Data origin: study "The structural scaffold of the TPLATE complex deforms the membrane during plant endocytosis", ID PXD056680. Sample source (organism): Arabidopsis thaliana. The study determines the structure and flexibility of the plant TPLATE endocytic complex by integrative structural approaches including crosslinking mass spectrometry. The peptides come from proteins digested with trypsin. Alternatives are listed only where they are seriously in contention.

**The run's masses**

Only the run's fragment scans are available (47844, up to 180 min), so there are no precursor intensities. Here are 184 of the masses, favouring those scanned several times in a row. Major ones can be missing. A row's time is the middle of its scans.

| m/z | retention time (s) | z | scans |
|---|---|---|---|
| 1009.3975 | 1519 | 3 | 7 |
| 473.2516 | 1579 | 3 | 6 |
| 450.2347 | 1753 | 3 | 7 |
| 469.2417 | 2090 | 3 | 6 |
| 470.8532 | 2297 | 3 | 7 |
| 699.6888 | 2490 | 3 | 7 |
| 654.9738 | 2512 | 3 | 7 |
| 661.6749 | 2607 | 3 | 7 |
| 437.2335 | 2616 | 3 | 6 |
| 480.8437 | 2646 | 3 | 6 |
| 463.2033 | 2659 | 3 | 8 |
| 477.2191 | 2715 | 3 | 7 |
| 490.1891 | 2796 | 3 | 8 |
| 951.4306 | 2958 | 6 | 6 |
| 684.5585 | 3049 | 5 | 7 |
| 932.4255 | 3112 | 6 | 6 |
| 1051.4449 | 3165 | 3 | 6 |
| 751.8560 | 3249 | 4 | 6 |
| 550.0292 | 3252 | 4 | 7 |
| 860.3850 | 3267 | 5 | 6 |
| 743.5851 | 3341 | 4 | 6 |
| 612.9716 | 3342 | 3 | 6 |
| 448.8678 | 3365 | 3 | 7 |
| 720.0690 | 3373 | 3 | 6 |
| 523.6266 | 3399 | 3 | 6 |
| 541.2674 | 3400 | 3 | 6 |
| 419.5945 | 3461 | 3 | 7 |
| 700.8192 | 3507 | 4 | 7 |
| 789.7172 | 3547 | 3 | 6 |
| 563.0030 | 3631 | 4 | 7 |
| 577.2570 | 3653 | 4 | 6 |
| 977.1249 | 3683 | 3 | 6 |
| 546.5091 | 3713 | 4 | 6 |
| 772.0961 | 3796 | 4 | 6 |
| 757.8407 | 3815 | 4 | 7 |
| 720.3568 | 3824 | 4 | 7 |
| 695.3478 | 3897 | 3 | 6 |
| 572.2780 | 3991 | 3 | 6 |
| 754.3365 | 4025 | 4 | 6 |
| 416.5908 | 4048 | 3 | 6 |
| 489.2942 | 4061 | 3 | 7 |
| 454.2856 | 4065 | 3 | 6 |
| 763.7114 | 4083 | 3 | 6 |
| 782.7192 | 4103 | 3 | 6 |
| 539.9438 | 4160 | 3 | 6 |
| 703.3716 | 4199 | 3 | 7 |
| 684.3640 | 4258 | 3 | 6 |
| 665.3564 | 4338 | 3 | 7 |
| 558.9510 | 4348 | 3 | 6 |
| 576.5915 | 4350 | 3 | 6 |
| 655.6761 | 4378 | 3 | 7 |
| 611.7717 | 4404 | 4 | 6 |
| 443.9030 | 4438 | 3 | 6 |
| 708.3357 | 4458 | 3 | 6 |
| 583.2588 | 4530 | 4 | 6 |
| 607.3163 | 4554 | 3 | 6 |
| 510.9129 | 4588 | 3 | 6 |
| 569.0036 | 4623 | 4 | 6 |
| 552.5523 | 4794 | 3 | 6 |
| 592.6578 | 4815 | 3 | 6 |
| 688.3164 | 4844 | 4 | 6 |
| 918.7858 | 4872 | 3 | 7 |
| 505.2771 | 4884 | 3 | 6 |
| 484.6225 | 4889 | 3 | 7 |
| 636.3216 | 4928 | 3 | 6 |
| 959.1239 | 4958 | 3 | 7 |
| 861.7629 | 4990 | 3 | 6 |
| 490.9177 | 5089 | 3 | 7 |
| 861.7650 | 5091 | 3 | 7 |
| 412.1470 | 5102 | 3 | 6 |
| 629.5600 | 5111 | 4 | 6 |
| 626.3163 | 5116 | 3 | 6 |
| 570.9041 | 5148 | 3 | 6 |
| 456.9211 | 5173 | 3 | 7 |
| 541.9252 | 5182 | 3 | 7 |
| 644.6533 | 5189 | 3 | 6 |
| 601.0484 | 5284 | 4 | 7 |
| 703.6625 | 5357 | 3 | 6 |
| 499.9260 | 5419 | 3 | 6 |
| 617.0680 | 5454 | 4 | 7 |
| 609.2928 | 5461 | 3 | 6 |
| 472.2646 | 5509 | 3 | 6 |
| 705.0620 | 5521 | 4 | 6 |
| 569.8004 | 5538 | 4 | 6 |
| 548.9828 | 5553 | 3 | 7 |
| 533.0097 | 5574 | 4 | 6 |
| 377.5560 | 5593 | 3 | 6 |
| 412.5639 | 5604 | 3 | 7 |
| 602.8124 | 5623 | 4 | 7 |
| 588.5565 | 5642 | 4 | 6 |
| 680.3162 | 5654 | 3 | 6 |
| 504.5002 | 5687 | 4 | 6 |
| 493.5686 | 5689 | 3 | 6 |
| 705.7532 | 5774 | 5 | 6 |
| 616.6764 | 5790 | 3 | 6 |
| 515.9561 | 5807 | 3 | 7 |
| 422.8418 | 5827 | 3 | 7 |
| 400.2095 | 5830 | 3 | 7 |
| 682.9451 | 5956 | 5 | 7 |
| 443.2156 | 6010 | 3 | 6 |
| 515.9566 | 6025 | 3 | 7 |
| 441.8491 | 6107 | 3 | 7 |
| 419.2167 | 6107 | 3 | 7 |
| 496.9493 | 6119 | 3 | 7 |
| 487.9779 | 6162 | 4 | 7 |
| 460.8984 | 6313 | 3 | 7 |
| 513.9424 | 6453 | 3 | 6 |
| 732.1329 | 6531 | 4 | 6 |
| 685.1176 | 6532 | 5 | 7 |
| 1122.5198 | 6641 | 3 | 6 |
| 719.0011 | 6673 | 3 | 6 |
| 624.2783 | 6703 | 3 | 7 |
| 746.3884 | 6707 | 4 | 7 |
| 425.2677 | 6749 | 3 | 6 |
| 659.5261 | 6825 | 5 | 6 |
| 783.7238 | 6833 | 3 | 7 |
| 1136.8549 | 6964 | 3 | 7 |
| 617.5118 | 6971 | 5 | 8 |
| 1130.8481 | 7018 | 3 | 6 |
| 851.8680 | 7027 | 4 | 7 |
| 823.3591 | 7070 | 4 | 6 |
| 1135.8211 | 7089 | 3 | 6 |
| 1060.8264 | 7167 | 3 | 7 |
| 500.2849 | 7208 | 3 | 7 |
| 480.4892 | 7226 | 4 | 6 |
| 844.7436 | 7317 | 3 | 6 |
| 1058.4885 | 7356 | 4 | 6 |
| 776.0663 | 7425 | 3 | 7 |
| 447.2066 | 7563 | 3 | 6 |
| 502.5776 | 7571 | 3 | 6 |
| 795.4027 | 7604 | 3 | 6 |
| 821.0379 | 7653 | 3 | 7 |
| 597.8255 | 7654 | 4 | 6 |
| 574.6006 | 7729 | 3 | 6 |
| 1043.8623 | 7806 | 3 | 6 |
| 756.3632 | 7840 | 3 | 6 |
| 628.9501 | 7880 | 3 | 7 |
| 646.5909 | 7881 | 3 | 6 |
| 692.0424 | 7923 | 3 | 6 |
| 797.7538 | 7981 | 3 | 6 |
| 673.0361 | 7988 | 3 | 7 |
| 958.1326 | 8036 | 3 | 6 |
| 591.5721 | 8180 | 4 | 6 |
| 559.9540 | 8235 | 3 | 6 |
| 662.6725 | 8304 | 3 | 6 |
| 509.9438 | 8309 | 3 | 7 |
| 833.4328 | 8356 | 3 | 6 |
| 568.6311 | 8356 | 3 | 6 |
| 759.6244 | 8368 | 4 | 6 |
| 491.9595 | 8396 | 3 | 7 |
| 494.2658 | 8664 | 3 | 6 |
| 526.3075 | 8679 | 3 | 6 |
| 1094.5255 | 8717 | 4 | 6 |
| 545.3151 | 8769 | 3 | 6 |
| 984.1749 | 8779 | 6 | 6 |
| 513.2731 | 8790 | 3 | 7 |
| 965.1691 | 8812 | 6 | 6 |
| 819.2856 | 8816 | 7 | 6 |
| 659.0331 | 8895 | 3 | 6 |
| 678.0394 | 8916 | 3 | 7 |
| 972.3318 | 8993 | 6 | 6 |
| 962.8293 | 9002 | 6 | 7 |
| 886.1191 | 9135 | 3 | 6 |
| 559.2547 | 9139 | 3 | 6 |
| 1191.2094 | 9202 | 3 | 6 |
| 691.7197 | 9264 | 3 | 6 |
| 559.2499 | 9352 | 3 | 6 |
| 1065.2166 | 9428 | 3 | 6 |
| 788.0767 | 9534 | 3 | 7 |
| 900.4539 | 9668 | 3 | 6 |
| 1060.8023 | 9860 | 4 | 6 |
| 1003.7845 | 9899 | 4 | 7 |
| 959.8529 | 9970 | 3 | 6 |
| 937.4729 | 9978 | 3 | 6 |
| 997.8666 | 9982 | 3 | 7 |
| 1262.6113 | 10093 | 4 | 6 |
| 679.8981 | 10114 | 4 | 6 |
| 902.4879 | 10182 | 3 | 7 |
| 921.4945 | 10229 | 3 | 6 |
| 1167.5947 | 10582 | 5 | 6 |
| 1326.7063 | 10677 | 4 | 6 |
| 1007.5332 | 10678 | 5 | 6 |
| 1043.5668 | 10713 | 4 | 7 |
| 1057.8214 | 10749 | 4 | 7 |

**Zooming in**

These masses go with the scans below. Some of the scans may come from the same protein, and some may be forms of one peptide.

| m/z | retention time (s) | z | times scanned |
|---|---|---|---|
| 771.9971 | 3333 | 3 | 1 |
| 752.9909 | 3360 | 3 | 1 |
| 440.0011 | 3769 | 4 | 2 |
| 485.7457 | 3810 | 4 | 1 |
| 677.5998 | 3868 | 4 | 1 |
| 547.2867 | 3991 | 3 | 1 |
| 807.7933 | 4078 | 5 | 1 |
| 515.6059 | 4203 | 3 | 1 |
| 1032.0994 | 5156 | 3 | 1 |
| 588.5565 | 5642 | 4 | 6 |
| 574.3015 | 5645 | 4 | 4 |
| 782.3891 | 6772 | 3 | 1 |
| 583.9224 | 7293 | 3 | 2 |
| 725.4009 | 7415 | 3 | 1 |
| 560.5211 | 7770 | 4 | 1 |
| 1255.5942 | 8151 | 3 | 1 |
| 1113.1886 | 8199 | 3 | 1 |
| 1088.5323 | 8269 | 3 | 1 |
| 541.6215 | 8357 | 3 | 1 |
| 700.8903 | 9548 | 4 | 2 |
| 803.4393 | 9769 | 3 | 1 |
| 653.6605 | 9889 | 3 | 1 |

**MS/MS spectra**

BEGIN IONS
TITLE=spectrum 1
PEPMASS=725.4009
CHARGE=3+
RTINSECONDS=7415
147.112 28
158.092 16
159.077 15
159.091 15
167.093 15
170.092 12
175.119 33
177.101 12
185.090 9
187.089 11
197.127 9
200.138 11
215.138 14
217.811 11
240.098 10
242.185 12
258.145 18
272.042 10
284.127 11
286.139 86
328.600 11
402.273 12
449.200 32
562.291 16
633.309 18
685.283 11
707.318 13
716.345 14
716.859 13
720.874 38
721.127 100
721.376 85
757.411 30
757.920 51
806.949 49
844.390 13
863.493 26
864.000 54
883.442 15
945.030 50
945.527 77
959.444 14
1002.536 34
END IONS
Fragment ions:
147.11,y1 +K
402.27,y4 +AAL
757.41,y15²⁺
806.95,y16²⁺ +V
863.49,y17²⁺ +L
945.03,y18²⁺ +Y
1002.54,y19²⁺ +D
286.14,b2 +[Carbamidomethyl]-LD
449.20,b3 +Y
562.29,b4 +L
242.19,y2-H2O
258.15,a2
864.00,y17²⁺ iso1
945.53,y18²⁺ iso1
Interpretation: [Carbamidomethyl]-LDYLVSSRPTAVNLADAALK 0.35
Source protein: Methylthioribose-1-phosphate isomerase (At2g05830, Q9ZUG4), if the peptide is right

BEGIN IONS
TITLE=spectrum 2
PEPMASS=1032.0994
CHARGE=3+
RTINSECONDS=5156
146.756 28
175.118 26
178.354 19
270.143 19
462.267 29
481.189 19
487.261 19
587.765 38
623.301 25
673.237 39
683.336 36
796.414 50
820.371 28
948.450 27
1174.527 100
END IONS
Fragment ions:
175.12,y1 +R
462.27,y4 +SSI
820.37,y7 +DQD
948.45,y8 +Q
1174.53,y10 +PE
587.77,y10²⁺
623.30,y11²⁺ +A
673.24,b6
Interpretation: PDESEDIVVDDDEDEFAPEQDQDSSIR 0.90
Source protein: Histone acetyltransferase GCN5 (HAG1, Q9AR19)

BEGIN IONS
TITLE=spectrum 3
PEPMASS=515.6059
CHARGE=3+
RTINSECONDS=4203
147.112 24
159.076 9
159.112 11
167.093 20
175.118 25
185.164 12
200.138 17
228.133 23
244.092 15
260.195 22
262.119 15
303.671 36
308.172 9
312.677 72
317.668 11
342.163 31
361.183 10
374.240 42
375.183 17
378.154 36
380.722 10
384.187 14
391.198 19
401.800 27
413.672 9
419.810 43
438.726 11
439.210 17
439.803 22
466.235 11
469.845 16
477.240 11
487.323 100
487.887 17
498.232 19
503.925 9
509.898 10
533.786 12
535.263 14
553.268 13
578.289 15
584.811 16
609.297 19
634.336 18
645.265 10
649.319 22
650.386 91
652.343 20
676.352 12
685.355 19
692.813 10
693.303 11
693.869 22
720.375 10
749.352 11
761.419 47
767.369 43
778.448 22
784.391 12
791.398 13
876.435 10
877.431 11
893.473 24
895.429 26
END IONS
Fragment ions:
147.11,y1 +K
260.20,y2 +I
374.24,y3 +N
487.32,y4 +L
650.39,y5 +Y
778.45,y6 +Q
893.47,y7 +D
693.87,y11²⁺
159.08,b2 +GT
466.24,b4 +LH[Carbamidomethyl]
553.27,b5 +S
652.34,b6 +V
767.37,b7 +D
384.19,b7²⁺
895.43,b8 +Q
761.42,y6-NH3
876.44,y7-NH3
438.73,y7-NH3²⁺
685.36,y11-NH3²⁺
535.26,b5-H2O
634.34,b6-H2O
317.67,b6-H2O²⁺
749.35,b7-H2O
375.18,b7-H2O²⁺
877.43,b8-H2O
439.21,b8-H2O²⁺
200.14,int LN-CO
228.13,int LN
244.09,int DQ
308.17,int LH[Carbamidomethyl]
391.20,int YLN
Interpretation: GTLH[Carbamidomethyl]SVDQYLNIK 0.70
Source protein: Sm-like protein LSM2 (LSM2, Q1H595), if the peptide is right

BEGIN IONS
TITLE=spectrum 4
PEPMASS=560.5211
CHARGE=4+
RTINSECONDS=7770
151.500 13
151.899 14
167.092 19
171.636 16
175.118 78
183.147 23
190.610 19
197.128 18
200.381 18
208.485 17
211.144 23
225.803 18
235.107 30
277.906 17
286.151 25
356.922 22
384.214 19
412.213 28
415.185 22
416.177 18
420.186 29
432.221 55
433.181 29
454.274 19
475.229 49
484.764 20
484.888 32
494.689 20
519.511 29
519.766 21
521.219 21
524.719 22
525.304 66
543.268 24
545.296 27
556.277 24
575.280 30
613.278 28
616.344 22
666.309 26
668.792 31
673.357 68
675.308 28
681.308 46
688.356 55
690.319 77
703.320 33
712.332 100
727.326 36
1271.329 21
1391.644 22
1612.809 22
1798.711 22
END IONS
Fragment ions:
175.12,y1 +R
432.22,y3 +QE
545.30,y4 +L
616.34,y5 +A
673.36,y6 +G
521.22,y9²⁺ +SD[Cation:Fe]L
613.28,y11²⁺ +LA
712.33,y13²⁺ +PT
211.14,b2 +IP
525.30,b6
688.36,b7 +Y
286.15,y2-H2O
703.32,y13-H2O²⁺
183.15,a2
575.28,int PSAVGY
Interpretation: IPSAVGYQPTLASDLGALQER and an iron(III) ion in place of three protons (+52.911 Da), position not fixed by the fragments 0.90
Source protein: ATP synthase subunit beta-1, mitochondrial (At5g08670, P83483) (or a close relative)

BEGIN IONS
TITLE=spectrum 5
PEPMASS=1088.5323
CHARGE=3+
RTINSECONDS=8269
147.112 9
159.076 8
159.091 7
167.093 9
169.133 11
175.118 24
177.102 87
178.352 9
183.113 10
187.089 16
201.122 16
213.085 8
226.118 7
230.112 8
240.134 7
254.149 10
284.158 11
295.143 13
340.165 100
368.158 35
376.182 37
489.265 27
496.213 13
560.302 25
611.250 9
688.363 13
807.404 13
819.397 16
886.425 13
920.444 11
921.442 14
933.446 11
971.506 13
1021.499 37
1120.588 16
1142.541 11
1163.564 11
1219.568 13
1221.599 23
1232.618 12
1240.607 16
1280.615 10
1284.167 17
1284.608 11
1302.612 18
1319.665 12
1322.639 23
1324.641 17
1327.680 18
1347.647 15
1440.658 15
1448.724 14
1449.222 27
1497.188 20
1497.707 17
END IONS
Fragment ions:
147.11,y1 +K
376.18,y3 +ND
489.27,y4 +I
560.30,y5 +A
688.36,y6 +Q
819.40,y7 +M
920.44,y8 +T
1021.50,y9 +T
1120.59,y10 +V
1221.60,y11 +T
1322.64,y12 +T
1448.72,y27²⁺
368.16,b2 +[Carbamidomethyl]-FY
496.21,b3 +Q
611.25,b4 +D
1302.61,b10
886.43,b15²⁺
1284.61,b10-H2O
1163.56,b21-H2O²⁺
177.10,a1
340.17,a2
159.08,int TG
183.11,int VT-H2O
201.12,int VT
213.09,int PD
230.11,int TGA
1449.22,y27²⁺ iso1
Interpretation: [Carbamidomethyl]-FYQDSSFLTRPDVTGAVTTVTTMQAINDK 0.70
Source protein: Nuclear transport factor 2 (NTF2, Q9FME2), if the peptide is right

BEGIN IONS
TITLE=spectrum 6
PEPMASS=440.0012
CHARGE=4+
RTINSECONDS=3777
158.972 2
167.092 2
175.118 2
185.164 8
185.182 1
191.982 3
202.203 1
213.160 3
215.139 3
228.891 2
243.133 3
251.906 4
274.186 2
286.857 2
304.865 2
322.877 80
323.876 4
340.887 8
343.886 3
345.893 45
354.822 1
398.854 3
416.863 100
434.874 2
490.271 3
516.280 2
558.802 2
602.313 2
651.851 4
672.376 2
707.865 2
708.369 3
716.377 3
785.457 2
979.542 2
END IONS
Fragment ions:
175.12,y1 +R
274.19,y2 +V
672.38,y6
785.46,y7 +L
979.54,y8 +H[Carbamidomethyl]
490.27,y8²⁺
558.80,y9²⁺ +H
602.31,y10²⁺ +S
651.85,y11²⁺ +V
716.38,y12²⁺ +E
213.16,b2 +LV
707.87,y12-NH3²⁺
185.16,a2
708.37,y12-NH3²⁺ iso1
Interpretation: LVLEVSHH[Carbamidomethyl]LGQNVVR 0.40
Source protein: ATP synthase subunit beta-1, mitochondrial (At5g08670, P83483) (or a close relative), if the peptide is right

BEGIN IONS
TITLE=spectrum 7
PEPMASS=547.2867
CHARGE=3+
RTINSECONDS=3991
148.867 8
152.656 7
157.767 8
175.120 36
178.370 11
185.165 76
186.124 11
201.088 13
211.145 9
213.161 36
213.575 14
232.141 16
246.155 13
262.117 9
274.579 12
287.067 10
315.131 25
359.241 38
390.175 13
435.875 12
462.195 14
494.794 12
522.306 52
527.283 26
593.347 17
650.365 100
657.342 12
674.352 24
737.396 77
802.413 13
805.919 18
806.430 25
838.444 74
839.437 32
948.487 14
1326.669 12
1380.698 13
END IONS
Fragment ions:
175.12,y1 +R
246.16,y2 +A
359.24,y3 +I
522.31,y4 +Y
593.35,y5 +A
650.37,y6 +G
737.40,y7 +S
838.44,y8 +T
213.16,b2 +VL
527.28,b5 +AEN
674.35,b6 +F
802.41,b7 +Q
948.49,y9-H2O
185.17,a2
201.09,int AE
315.13,int AEN
390.18,int NFQ
Interpretation: VLAENFQTSGAYIAR 0.99
Source protein: Histone acetyltransferase GCN5 (HAG1, Q9AR19)

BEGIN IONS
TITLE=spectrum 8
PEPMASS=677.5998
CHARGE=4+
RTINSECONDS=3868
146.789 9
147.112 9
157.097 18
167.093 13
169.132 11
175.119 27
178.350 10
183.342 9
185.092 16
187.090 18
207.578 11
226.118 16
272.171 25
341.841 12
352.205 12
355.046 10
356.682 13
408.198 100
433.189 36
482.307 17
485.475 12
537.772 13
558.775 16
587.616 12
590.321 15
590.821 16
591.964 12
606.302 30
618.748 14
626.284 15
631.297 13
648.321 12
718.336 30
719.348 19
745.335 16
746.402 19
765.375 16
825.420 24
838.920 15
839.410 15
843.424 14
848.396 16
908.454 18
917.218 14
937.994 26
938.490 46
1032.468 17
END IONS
Fragment ions: nothing assigned
Interpretation: not identified

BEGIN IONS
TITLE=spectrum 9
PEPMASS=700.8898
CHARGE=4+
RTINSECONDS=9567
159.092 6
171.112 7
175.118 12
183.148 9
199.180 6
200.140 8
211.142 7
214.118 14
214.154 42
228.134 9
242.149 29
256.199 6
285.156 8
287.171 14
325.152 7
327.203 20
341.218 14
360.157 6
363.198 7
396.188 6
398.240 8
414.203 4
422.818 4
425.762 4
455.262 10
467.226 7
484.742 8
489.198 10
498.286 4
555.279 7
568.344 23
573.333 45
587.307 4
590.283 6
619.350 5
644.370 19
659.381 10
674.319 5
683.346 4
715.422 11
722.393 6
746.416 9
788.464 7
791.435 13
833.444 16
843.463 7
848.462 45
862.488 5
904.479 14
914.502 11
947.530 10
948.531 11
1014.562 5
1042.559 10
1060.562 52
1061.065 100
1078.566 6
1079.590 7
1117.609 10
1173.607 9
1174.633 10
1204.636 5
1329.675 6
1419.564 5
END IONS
Fragment ions:
175.12,y1 +R
363.20,y3 +TS
573.33,y5 +PL
287.17,y5²⁺
644.37,y6 +A
791.44,y7 +F
848.46,y8 +G
947.53,y9 +V
1078.57,y10 +M
1060.56,y18²⁺
171.11,b1 +[Carbamidomethyl]-L
242.15,b2 +A
341.22,b3 +V
455.26,b4 +N
568.34,b5 +L
788.46,b13²⁺
214.15,a2
183.15,int IP-CO
200.14,int NL-CO
211.14,int IP
214.12,int VN
228.13,int NL
285.16,int AVN
327.20,int VNL
398.24,int AVNL
948.53,y9 iso1
1061.07,y18²⁺ iso1
Interpretation: [Carbamidomethyl]-LAVNLIPFPRLHFFMVGFAPLTSR 0.90
Source protein: Tubulin beta-4 chain (TUBB4, P24636) (or a close relative)

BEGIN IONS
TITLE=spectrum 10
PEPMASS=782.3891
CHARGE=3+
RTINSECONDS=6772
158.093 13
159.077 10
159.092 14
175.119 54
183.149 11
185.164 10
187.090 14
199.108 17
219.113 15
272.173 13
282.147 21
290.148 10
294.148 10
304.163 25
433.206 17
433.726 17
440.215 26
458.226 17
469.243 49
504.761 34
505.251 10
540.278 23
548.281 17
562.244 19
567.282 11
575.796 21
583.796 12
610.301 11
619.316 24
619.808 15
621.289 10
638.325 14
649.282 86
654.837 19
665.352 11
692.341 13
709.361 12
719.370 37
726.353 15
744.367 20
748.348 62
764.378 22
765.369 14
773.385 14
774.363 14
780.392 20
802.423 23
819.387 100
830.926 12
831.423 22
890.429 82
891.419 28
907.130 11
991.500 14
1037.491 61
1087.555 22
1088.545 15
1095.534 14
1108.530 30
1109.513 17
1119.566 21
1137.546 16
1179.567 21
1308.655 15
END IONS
Fragment ions:
175.12,y1 +R
304.16,y2 +E
433.21,y3 +E
562.24,y4 +E
649.28,y5 +S
748.35,y6 +V
819.39,y7 +A
890.43,y8 +A
1037.49,y9 +F
1108.53,y10 +A
1179.57,y11 +A
159.08,b2 +SA
458.23,b5 +PTT
1308.66,b14
158.09,y1-NH3
440.22,b5-H2O
199.11,int PT
219.11,int AF
290.15,int AAF
638.33,int PINQNA
Interpretation: SAPTTPINQNAAAAFAAVSEEER 0.99
Source protein: Phosphoenolpyruvate carboxykinase (ATP) 1 (PCK1, Q9T074)

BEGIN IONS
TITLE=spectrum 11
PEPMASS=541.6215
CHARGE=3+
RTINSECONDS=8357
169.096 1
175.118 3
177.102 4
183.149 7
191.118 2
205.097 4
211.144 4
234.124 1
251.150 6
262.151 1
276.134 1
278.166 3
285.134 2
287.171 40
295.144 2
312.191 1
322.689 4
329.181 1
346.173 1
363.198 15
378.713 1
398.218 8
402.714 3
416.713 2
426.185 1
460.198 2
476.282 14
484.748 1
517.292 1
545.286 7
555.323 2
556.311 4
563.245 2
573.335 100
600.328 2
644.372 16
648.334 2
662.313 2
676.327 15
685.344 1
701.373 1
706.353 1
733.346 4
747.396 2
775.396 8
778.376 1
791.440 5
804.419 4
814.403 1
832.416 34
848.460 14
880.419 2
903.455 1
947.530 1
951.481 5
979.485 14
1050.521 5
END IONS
Against scan 9, the neutral mass is about 1177.69 Da lighter. Shared peaks include scan 9's y1, y3, y5, y5²⁺, y6, y7, y8 and y9.
Fragment ions:
175.12,y1 +R
262.15,y2 +S
363.20,y3 +T
476.28,y4 +L
573.34,y5 +P
287.17,y5²⁺
644.37,y6 +A
322.69,y6²⁺
791.44,y7 +F
848.46,y8 +G
947.53,y9 +V
251.15,b2 +LH
398.22,b3 +F
545.29,b4 +F
676.33,b5 +M
775.40,b6 +V
832.42,b7 +G
416.71,b7²⁺
979.49,b8 +F
1050.52,b9 +A
346.17,y3-NH3
555.32,y5-H2O
556.31,y5-NH3
278.17,y5-H2O²⁺
814.40,b7-H2O
517.29,a4
648.33,a5
747.40,a6
804.42,a7
169.10,int AP
177.10,int GF-CO
183.15,int PL-CO
205.10,int GF
211.14,int PL
276.13,int GFA
285.13,int HF
295.14,int FF
312.19,int PLT
426.19,int FFM
563.25,int HFFM
Interpretation: LHFFMVGFAPLTSR 0.99
Source protein: Tubulin beta-4 chain (TUBB4, P24636) (or a close relative)

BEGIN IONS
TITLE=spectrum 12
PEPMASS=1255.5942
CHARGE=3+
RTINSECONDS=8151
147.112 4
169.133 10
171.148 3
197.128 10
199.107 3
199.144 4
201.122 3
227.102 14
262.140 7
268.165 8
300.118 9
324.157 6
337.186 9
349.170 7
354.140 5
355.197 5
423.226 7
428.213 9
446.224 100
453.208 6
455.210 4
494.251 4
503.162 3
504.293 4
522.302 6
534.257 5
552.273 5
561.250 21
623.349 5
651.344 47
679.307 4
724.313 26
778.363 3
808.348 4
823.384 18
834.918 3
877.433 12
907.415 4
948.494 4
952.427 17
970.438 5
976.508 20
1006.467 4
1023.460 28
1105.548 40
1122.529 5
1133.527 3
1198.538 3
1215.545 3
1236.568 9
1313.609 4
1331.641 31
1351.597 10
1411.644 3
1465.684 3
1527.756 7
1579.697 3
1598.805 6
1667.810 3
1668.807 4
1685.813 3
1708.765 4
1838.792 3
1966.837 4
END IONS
Fragment ions:
147.11,y1 +K
262.14,y2 +D
349.17,y3 +S
446.22,y4 +P
561.25,y5 +D
724.31,y6 +Y
823.38,y7 +V
952.43,y8 +E
1023.46,y9 +A
1122.53,y10 +V
1236.57,y11 +N
1351.60,y12 +D
1579.70,y14 +DL
1708.77,y15 +E
1966.84,y17 +EE
199.14,b2 +VV
522.30,b5 +VSH
651.34,b6 +E
877.43,b8 +PE
976.51,b9 +V
1105.55,b10 +E
1331.64,b12 +PE
1527.76,b14 +PV
1598.81,b15 +A
1685.81,b16 +S
428.21,y4-H2O
504.29,b5-H2O
1667.81,b16-H2O
1313.61,b24-NH3²⁺
171.15,a2
623.35,a6
169.13,int PV-CO
197.13,int PV
199.11,int EP-CO
201.12,int SI
227.10,int EP
268.17,int PVA
300.12,int DPS
324.16,int PEP
354.14,int SHE
355.20,int PVAS
423.23,int PEPV
453.21,int VSHE
455.21,int EPEV
503.16,int EEED
1668.81,b16-H2O iso1
Interpretation: VVVSHEPEVEPEPVASIEEEDLDNVAEVYDPSDK 0.99
Source protein: Nuclear transport factor 2 (NTF2, Q9FME2)

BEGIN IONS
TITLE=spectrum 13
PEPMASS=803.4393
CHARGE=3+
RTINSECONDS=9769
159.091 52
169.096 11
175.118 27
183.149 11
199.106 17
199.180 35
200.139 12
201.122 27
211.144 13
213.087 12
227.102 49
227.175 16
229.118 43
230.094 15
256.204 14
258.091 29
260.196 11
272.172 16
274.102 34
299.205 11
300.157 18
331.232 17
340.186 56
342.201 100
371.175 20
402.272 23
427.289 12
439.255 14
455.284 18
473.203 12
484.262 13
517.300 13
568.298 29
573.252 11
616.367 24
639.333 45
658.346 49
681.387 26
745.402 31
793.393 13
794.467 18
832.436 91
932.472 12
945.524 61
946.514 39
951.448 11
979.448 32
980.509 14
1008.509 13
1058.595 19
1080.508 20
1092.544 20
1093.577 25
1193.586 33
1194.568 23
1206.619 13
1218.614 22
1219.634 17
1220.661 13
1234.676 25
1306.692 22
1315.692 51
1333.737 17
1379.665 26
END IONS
Fragment ions:
260.20,y2 +LK
331.23,y3 +A
402.27,y4 +A
517.30,y5 +D
616.37,y6 +V
745.40,y7 +E
832.44,y8 +S
945.52,y9 +L
1058.60,y10 +I
1315.69,y12 +PC[Carbamidomethyl]
658.35,y12²⁺
229.12,b2 +ID
342.20,b3 +L
455.28,b4 +L
681.39,b6 +PE
794.47,b7 +I
201.12,a2
427.29,a4
300.16,int VEA
340.19,int LPE
371.18,int PC[Carbamidomethyl]I
439.26,int DLLP
568.30,int PEIVE
639.33,int PEIVEA
Interpretation: IDLLPEIVEAPC[Carbamidomethyl]ILSEVDAALK 0.99
Source protein: Transcription regulator (NOT1, F4HVV6)

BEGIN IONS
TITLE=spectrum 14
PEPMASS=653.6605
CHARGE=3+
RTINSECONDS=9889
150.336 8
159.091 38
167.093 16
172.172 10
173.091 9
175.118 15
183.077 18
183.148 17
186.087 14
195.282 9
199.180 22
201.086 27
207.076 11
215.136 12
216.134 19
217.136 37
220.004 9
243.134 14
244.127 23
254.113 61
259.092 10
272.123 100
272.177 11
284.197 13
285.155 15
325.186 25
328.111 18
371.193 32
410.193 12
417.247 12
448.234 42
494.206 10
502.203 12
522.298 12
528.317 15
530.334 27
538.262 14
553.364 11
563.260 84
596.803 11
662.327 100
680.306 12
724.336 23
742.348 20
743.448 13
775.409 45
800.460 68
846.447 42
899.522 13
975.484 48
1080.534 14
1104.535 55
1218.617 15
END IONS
Fragment ions:
175.12,y1 +R
448.23,y3 +LC[Carbamidomethyl]
563.26,y4 +D
662.33,y5 +V
775.41,y6 +L
846.45,y7 +A
975.48,y8 +E
1104.54,y9 +E
201.09,b2 +[Acetyl]-GT
272.12,b3 +A
371.19,b4 +V
742.35,b7 +GQW
183.08,b2-H2O
254.11,b3-H2O
538.26,b6-H2O
724.34,b7-H2O
173.09,a2
244.13,a3
186.09,int GQ
215.14,int LE-CO
243.13,int LE
259.09,int EE
284.20,int ALV
285.16,int VGQ
159.09,immonium W
Interpretation: [Acetyl]-GTAVGQWLEEALVDLC[Carbamidomethyl]R 0.99
Source protein: Transcription regulator/ zinc ion binding protein (F1P2.160, Q9SN77)
Probably mixed in: MILAVLFANSVGNVLIER, charge 3, m/z 653.71; its peaks: y3 417.25, b5 528.32, y7 800.46, y8 899.52

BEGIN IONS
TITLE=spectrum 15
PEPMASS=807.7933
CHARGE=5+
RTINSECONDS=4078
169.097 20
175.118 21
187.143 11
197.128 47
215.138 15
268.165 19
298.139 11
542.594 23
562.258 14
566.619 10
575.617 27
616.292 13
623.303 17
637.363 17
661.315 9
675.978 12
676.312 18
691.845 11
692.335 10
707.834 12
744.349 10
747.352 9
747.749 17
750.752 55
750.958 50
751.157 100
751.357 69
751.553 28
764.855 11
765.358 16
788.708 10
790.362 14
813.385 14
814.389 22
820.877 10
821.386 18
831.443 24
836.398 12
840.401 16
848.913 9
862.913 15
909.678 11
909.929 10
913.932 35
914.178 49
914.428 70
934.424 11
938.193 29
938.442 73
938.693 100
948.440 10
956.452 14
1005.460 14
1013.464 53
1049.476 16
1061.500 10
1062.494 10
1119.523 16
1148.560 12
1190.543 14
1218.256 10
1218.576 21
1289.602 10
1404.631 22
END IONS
Fragment ions:
175.12,y1 +R
637.36,y5
831.44,y7 +GH
1061.50,y9 +DD
1190.54,y10 +E
1289.60,y11 +V
1404.63,y12 +D
820.88,y14²⁺ +HV
1013.46,y18²⁺
675.98,y18³⁺
750.75,y35⁵⁺
215.14,b2 +LT
197.13,b2-H2O
268.17,b3-H2O
187.14,a2
676.31,y18³⁺ iso1
750.96,y35⁵⁺ iso1
751.16,y35⁵⁺ iso2
751.36,y35⁵⁺ iso3
821.39,y14²⁺ iso1
1062.49,y9 iso1
Interpretation: LTAPPAEPAARPEASAHENVPNSSHVDVEDDGHSIYVR 0.90
Source protein: Nuclear transport factor 2 (NTF2, Q9FME2)

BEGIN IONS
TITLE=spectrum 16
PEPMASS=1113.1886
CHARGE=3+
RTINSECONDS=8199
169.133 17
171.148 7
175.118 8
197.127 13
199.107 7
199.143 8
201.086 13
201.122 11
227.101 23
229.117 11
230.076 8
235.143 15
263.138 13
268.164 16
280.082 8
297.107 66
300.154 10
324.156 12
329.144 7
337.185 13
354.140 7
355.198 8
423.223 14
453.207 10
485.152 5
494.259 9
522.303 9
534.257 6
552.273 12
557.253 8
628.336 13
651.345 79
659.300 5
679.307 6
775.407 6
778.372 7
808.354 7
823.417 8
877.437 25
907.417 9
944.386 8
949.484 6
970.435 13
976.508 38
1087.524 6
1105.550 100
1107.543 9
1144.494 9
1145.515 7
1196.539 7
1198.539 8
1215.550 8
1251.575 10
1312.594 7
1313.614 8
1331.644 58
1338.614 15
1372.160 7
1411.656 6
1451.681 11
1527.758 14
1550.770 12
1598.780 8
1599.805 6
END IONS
Compared with scan 12, the neutral mass is about 427.22 Da lighter. The peaks in common include scan 12's b2, b5, b6, b8, b9, b10, b12 and b14.
Fragment ions:
297.11,y2 +YD
199.14,b2 +VV
522.30,b5 +VSH
651.35,b6 +E
877.44,b8 +PE
976.51,b9 +V
1105.55,b10 +E
1331.64,b12 +PE
1527.76,b14 +PV
171.15,a2
169.13,int PV-CO
197.13,int PV
199.11,int EP-CO
201.09,int AE
201.12,int SI
227.10,int EP
229.12,int EV
230.08,int DN
235.14,int VY-CO
263.14,int VY
268.16,int PVA
300.15,int VAE
324.16,int PEP
329.14,int DNV
354.14,int SHE
355.20,int PVAS
423.22,int PEPV
453.21,int VSHE
494.26,int PEPVA
Interpretation: VVVSHEPEVEPEPVASIEEEDLDNVAEVYD 0.90
Source protein: Nuclear transport factor 2 (NTF2, Q9FME2)

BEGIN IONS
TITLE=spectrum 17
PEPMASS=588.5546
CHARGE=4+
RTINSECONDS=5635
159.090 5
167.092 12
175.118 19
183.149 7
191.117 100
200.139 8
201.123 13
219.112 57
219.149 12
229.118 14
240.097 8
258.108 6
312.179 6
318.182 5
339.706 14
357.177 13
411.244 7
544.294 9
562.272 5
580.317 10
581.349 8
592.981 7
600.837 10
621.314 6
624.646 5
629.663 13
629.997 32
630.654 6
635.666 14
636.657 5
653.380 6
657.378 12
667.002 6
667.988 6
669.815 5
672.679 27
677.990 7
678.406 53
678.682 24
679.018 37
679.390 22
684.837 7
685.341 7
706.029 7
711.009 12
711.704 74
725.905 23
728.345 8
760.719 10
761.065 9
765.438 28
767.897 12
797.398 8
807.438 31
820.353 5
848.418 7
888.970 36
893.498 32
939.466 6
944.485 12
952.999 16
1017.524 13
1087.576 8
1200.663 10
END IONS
Fragment ions:
175.12,y1 +R
312.18,y2 +H
411.24,y3 +V
581.35,y5 +GL
678.41,y6 +P
339.71,y6²⁺
765.44,y7 +S
893.50,y8 +Q
1087.58,y9 +H[Carbamidomethyl]
544.29,y9²⁺
1200.66,y10 +L
600.84,y10²⁺
657.38,y11²⁺ +I
725.91,y12²⁺ +H
807.44,y13²⁺ +Y
888.97,y14²⁺ +Y
592.98,y14³⁺
953.00,y15²⁺ +Q
635.67,y15³⁺
1017.52,y16²⁺ +E
678.68,y16³⁺
711.70,y17³⁺ +V
760.72,y18³⁺ +F
219.11,b2 +AF
318.18,b3 +V
944.49,y15-NH3²⁺
191.12,a2
201.12,int VE-CO
229.12,int VE
240.10,int EQ-H2O
258.11,int EQ
357.18,int VEQ
679.02,y16³⁺ iso1
Interpretation: AFVEQYYHILH[Carbamidomethyl]QSPGLVHR 0.90
Source protein: Nuclear transport factor 2 (NTF2, Q9FME2)

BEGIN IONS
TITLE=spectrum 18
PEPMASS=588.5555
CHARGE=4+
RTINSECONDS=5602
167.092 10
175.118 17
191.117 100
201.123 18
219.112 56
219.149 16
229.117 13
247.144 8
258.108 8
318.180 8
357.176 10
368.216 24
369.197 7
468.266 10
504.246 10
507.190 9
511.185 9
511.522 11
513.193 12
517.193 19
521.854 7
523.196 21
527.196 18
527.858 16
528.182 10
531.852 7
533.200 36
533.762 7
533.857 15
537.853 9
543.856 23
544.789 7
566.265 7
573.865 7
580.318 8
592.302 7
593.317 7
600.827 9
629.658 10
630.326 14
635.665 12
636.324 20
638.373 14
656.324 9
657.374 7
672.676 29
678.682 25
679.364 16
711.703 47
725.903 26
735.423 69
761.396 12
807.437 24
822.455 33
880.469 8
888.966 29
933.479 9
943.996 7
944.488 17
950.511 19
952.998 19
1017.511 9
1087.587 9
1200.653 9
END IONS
Same precursor as scan 17. A modification may sit on another residue here, which would move the fragments between the two sites. Recurring here: that scan's y12²⁺, y13²⁺, y14²⁺, y15²⁺, y15³⁺, y16²⁺, y16³⁺ and y17³⁺.
Fragment ions:
175.12,y1 +R
369.20,y2 +H[Carbamidomethyl]
468.27,y3 +V
638.37,y5 +GL
735.42,y6 +P
368.22,y6²⁺
822.46,y7 +S
950.51,y8 +Q
1200.65,y10 +LH
600.83,y10²⁺
657.37,y11²⁺ +I
725.90,y12²⁺ +H
807.44,y13²⁺ +Y
888.97,y14²⁺ +Y
953.00,y15²⁺ +Q
635.67,y15³⁺
1017.51,y16²⁺ +E
678.68,y16³⁺
711.70,y17³⁺ +V
219.11,b2 +AF
318.18,b3 +V
933.48,y8-NH3
944.00,y15-H2O²⁺
944.49,y15-NH3²⁺
191.12,a2
201.12,int VE-CO
219.15,int FV-CO
229.12,int VE
247.14,int FV
258.11,int EQ
357.18,int VEQ
504.25,int FVEQ
Interpretation: AFVEQYYHILHQSPGLVH[Carbamidomethyl]R 0.90
Source protein: Nuclear transport factor 2 (NTF2, Q9FME2)

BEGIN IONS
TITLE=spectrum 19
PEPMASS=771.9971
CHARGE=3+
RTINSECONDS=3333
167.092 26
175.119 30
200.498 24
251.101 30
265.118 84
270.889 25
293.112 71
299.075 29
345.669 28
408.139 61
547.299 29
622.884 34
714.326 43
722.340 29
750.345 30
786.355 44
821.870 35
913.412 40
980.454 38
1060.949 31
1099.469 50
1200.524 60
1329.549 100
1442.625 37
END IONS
Fragment ions:
175.12,y1 +R
714.33,y5
913.41,y7 +AQ
1099.47,y9 +AD
1200.52,y10 +T
1329.55,y11 +E
1442.63,y12 +I
786.36,y13²⁺ +E
821.87,y14²⁺ +A
293.11,b2 +YE
408.14,b3 +D
265.12,a2
Interpretation: YEDYTAEIETADAQESH[Carbamidomethyl]ER 0.50; alternatively YEDYTAEIETADAQE[Carbamidomethyl]SHER 0.10; alternatively YEDYTAEIETADAQESHE[Carbamidomethyl]R 0.10
These differ only in where the modification sits.
Source protein: Nuclear transport factor 2 (NTF2, Q9FME2), if the peptide is right

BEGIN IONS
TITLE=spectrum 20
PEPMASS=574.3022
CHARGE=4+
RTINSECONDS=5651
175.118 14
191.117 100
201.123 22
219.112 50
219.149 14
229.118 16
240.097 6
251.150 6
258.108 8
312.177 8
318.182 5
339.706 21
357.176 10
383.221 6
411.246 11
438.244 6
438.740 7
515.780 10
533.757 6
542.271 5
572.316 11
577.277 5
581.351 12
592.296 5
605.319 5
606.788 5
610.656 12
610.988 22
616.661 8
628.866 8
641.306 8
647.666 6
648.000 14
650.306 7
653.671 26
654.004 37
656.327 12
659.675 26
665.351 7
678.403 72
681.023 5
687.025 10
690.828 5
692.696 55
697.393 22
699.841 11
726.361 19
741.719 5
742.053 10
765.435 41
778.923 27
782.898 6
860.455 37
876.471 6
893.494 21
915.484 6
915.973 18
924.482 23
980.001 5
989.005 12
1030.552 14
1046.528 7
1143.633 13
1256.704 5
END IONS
Against scan 17, the neutral mass is about 57.01 Da lighter. Recurring here: that scan's y1, y2, y3, y5, y6, y6²⁺, y7 and y8. Moved by the same mass, divided by the ion's charge: that scan's y9 to 1030.55, y9²⁺ to 515.78, y10 to 1143.63, y11²⁺ to 628.87, y12²⁺ to 697.39.
Fragment ions:
175.12,y1 +R
312.18,y2 +H
411.25,y3 +V
581.35,y5 +GL
678.40,y6 +P
339.71,y6²⁺
765.44,y7 +S
383.22,y7²⁺
893.49,y8 +Q
1030.55,y9 +H
515.78,y9²⁺
1143.63,y10 +L
572.32,y10²⁺
628.87,y11²⁺ +I
697.39,y12²⁺ +H
778.92,y13²⁺ +Y
860.46,y14²⁺ +Y
924.48,y15²⁺ +Q
616.66,y15³⁺
989.01,y16²⁺ +E
659.68,y16³⁺
692.70,y17³⁺ +V
741.72,y18³⁺ +F
219.11,b2 +AF
318.18,b3 +V
876.47,y8-NH3
438.24,y8-H2O²⁺
438.74,y8-NH3²⁺
915.48,y15-H2O²⁺
915.97,y15-NH3²⁺
980.00,y16-H2O²⁺
191.12,a2
201.12,int VE-CO
229.12,int VE
240.10,int EQ-H2O
251.15,int HI
258.11,int EQ
357.18,int VEQ
577.28,int YYHI
742.05,y18³⁺ iso1
Interpretation: AFVEQYYHILHQSPGLVHR 0.99
Source protein: Nuclear transport factor 2 (NTF2, Q9FME2)

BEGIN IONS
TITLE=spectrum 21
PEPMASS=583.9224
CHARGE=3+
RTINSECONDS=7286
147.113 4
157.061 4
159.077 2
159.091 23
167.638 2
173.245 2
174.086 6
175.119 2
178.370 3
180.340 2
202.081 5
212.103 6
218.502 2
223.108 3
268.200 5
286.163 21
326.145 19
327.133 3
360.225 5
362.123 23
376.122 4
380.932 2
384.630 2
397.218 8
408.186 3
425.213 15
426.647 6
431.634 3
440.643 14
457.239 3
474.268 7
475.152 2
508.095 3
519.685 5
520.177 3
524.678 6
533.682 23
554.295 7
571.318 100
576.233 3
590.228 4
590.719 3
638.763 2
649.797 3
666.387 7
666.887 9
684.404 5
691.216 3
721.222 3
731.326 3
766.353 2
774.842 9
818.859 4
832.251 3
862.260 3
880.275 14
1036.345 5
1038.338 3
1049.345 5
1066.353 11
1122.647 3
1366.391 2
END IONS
Fragment ions:
147.11,y1 +K
360.23,y3 +NV
474.27,y4 +N
571.32,y5 +P
286.16,y5²⁺
684.40,y6 +I
649.80,y10²⁺
731.33,y11²⁺ +Y
774.84,y12²⁺ +S
202.08,b2 +NS
880.28,b7
1066.35,b8 +W
457.24,y4-NH3
554.30,y5-NH3
862.26,b7-H2O
174.09,a2
212.10,int PN
326.15,int PNN
425.21,int PNNV
159.09,immonium W
Interpretation: NSSYFVEWIPNNVK, carrying an iron(III) ion in place of three protons (+52.911 Da) at an undetermined site 0.90
Source protein: Tubulin beta-4 chain (TUBB4, P24636) (or a close relative)

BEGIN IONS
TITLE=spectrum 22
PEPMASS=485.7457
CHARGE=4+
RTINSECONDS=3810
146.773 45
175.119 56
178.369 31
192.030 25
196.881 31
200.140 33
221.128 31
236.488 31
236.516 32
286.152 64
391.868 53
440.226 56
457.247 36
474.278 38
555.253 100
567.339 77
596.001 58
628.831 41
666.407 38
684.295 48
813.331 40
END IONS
Fragment ions:
175.12,y1 +R
567.34,y5
666.41,y6 +V
286.15,b2 +RE
440.23,b4 +PG
555.25,b5 +D
684.30,b6 +E
813.33,b7 +E
474.28,y9-NH3²⁺
Interpretation: REPGDEEYNLAVHAALR 0.99
Source protein: RING-type E3 ubiquitin transferase (AT9943_LOCUS14288, A0A7G2EW26)

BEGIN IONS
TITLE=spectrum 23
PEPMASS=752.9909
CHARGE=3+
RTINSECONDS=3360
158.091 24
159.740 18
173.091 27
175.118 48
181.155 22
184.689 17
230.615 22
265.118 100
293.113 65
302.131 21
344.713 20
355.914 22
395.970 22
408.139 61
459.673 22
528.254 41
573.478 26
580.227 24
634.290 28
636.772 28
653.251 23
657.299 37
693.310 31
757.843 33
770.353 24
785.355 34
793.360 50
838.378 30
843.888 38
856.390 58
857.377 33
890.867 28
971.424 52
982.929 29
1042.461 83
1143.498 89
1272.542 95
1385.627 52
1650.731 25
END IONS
Fragment ions:
175.12,y1 +R
528.25,y4 +SHE
657.30,y5 +E
785.36,y6 +Q
856.39,y7 +A
971.42,y8 +D
1042.46,y9 +A
1143.50,y10 +T
1272.54,y11 +E
636.77,y11²⁺
1385.63,y12 +I
693.31,y12²⁺
757.84,y13²⁺ +E
793.36,y14²⁺ +A
843.89,y15²⁺ +T
982.93,y17²⁺ +DY
293.11,b2 +YE
408.14,b3 +D
158.09,y1-NH3
838.38,y7-H2O
265.12,a2
173.09,int TA
Interpretation: YEDYTAEIETADAQESHER 0.99
Source protein: Nuclear transport factor 2 (NTF2, Q9FME2)

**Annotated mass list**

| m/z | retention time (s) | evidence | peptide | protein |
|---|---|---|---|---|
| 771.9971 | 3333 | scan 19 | YEDYTAEIETADAQESH[Carbamidomethyl]ER (only a guess) | NTF2, if the peptide is right |
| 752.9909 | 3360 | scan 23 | YEDYTAEIETADAQESHER | NTF2 |
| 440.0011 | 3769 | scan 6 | LVLEVSHH[Carbamidomethyl]LGQNVVR (only a guess) | At5g08670 (or a close relative), if the peptide is right |
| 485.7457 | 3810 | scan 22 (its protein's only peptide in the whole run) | REPGDEEYNLAVHAALR | RING-type E3 ubiquitin transferase (A0A7G2EW26) (rests on one peptide) |
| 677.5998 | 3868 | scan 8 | unlabelled | - |
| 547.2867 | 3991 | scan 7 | VLAENFQTSGAYIAR | HAG1 |
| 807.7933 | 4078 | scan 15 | LTAPPAEPAARPEASAHENVPNSSHVDVEDDGHSIYVR | NTF2 |
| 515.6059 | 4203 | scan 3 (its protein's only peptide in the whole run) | GTLH[Carbamidomethyl]SVDQYLNIK (uncertain) | LSM2, if the peptide is right (rests on one peptide) |
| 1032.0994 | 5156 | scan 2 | PDESEDIVVDDDEDEFAPEQDQDSSIR | HAG1 |
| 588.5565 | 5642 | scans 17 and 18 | AFVEQYYHILH[Carbamidomethyl]QSPGLVHR | NTF2 |
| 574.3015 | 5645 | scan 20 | AFVEQYYHILHQSPGLVHR | NTF2 |
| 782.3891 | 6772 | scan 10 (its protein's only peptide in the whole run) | SAPTTPINQNAAAAFAAVSEEER | PCK1 (rests on one peptide) |
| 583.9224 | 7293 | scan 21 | NSSYFVEWIPNNVK with an iron(III) ion in place of three protons (+52.911 Da); the site is not settled | TUBB4 (or a close relative) |
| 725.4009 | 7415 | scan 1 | [Carbamidomethyl]-LDYLVSSRPTAVNLADAALK (only a guess) | At2g05830, if the peptide is right |
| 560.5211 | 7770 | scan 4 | IPSAVGYQPTLASDLGALQER and an iron(III) ion in place of three protons (+52.911 Da), position not fixed by the fragments | At5g08670 (or a close relative) |
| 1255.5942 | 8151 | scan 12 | VVVSHEPEVEPEPVASIEEEDLDNVAEVYDPSDK | NTF2 |
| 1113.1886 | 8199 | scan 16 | VVVSHEPEVEPEPVASIEEEDLDNVAEVYD | NTF2 |
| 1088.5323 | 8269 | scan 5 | [Carbamidomethyl]-FYQDSSFLTRPDVTGAVTTVTTMQAINDK (uncertain) | NTF2, if the peptide is right |
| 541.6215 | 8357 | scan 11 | LHFFMVGFAPLTSR | TUBB4 (or a close relative) |
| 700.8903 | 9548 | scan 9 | [Carbamidomethyl]-LAVNLIPFPRLHFFMVGFAPLTSR | TUBB4 (or a close relative) |
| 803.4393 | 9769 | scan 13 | IDLLPEIVEAPC[Carbamidomethyl]ILSEVDAALK | NOT1 |
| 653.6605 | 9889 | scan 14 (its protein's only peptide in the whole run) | [Acetyl]-GTAVGQWLEEALVDLC[Carbamidomethyl]R | F1P2.160 (rests on one peptide) |

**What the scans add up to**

- Scans 2 and 7: 2 peptides of Histone acetyltransferase GCN5 (HAG1, Q9AR19). These scans cover residues 94-120 and 190-204 of its 568 residues.
- Scans 9, 11 and 21: 3 peptides of Tubulin beta-4 chain (TUBB4, P24636). These scans cover residues 253-276 and 337-350 of its 444 residues. Each could also come from a close relative.
- Scans 12, 15, 16, 17, 18, 20 and 23: 5 peptides of Nuclear transport factor 2 (NTF2, Q9FME2). These scans cover residues 18-36, 71-89, 162-195 and 261-298 of its 460 residues. Scans 5 and 19 may belong here too.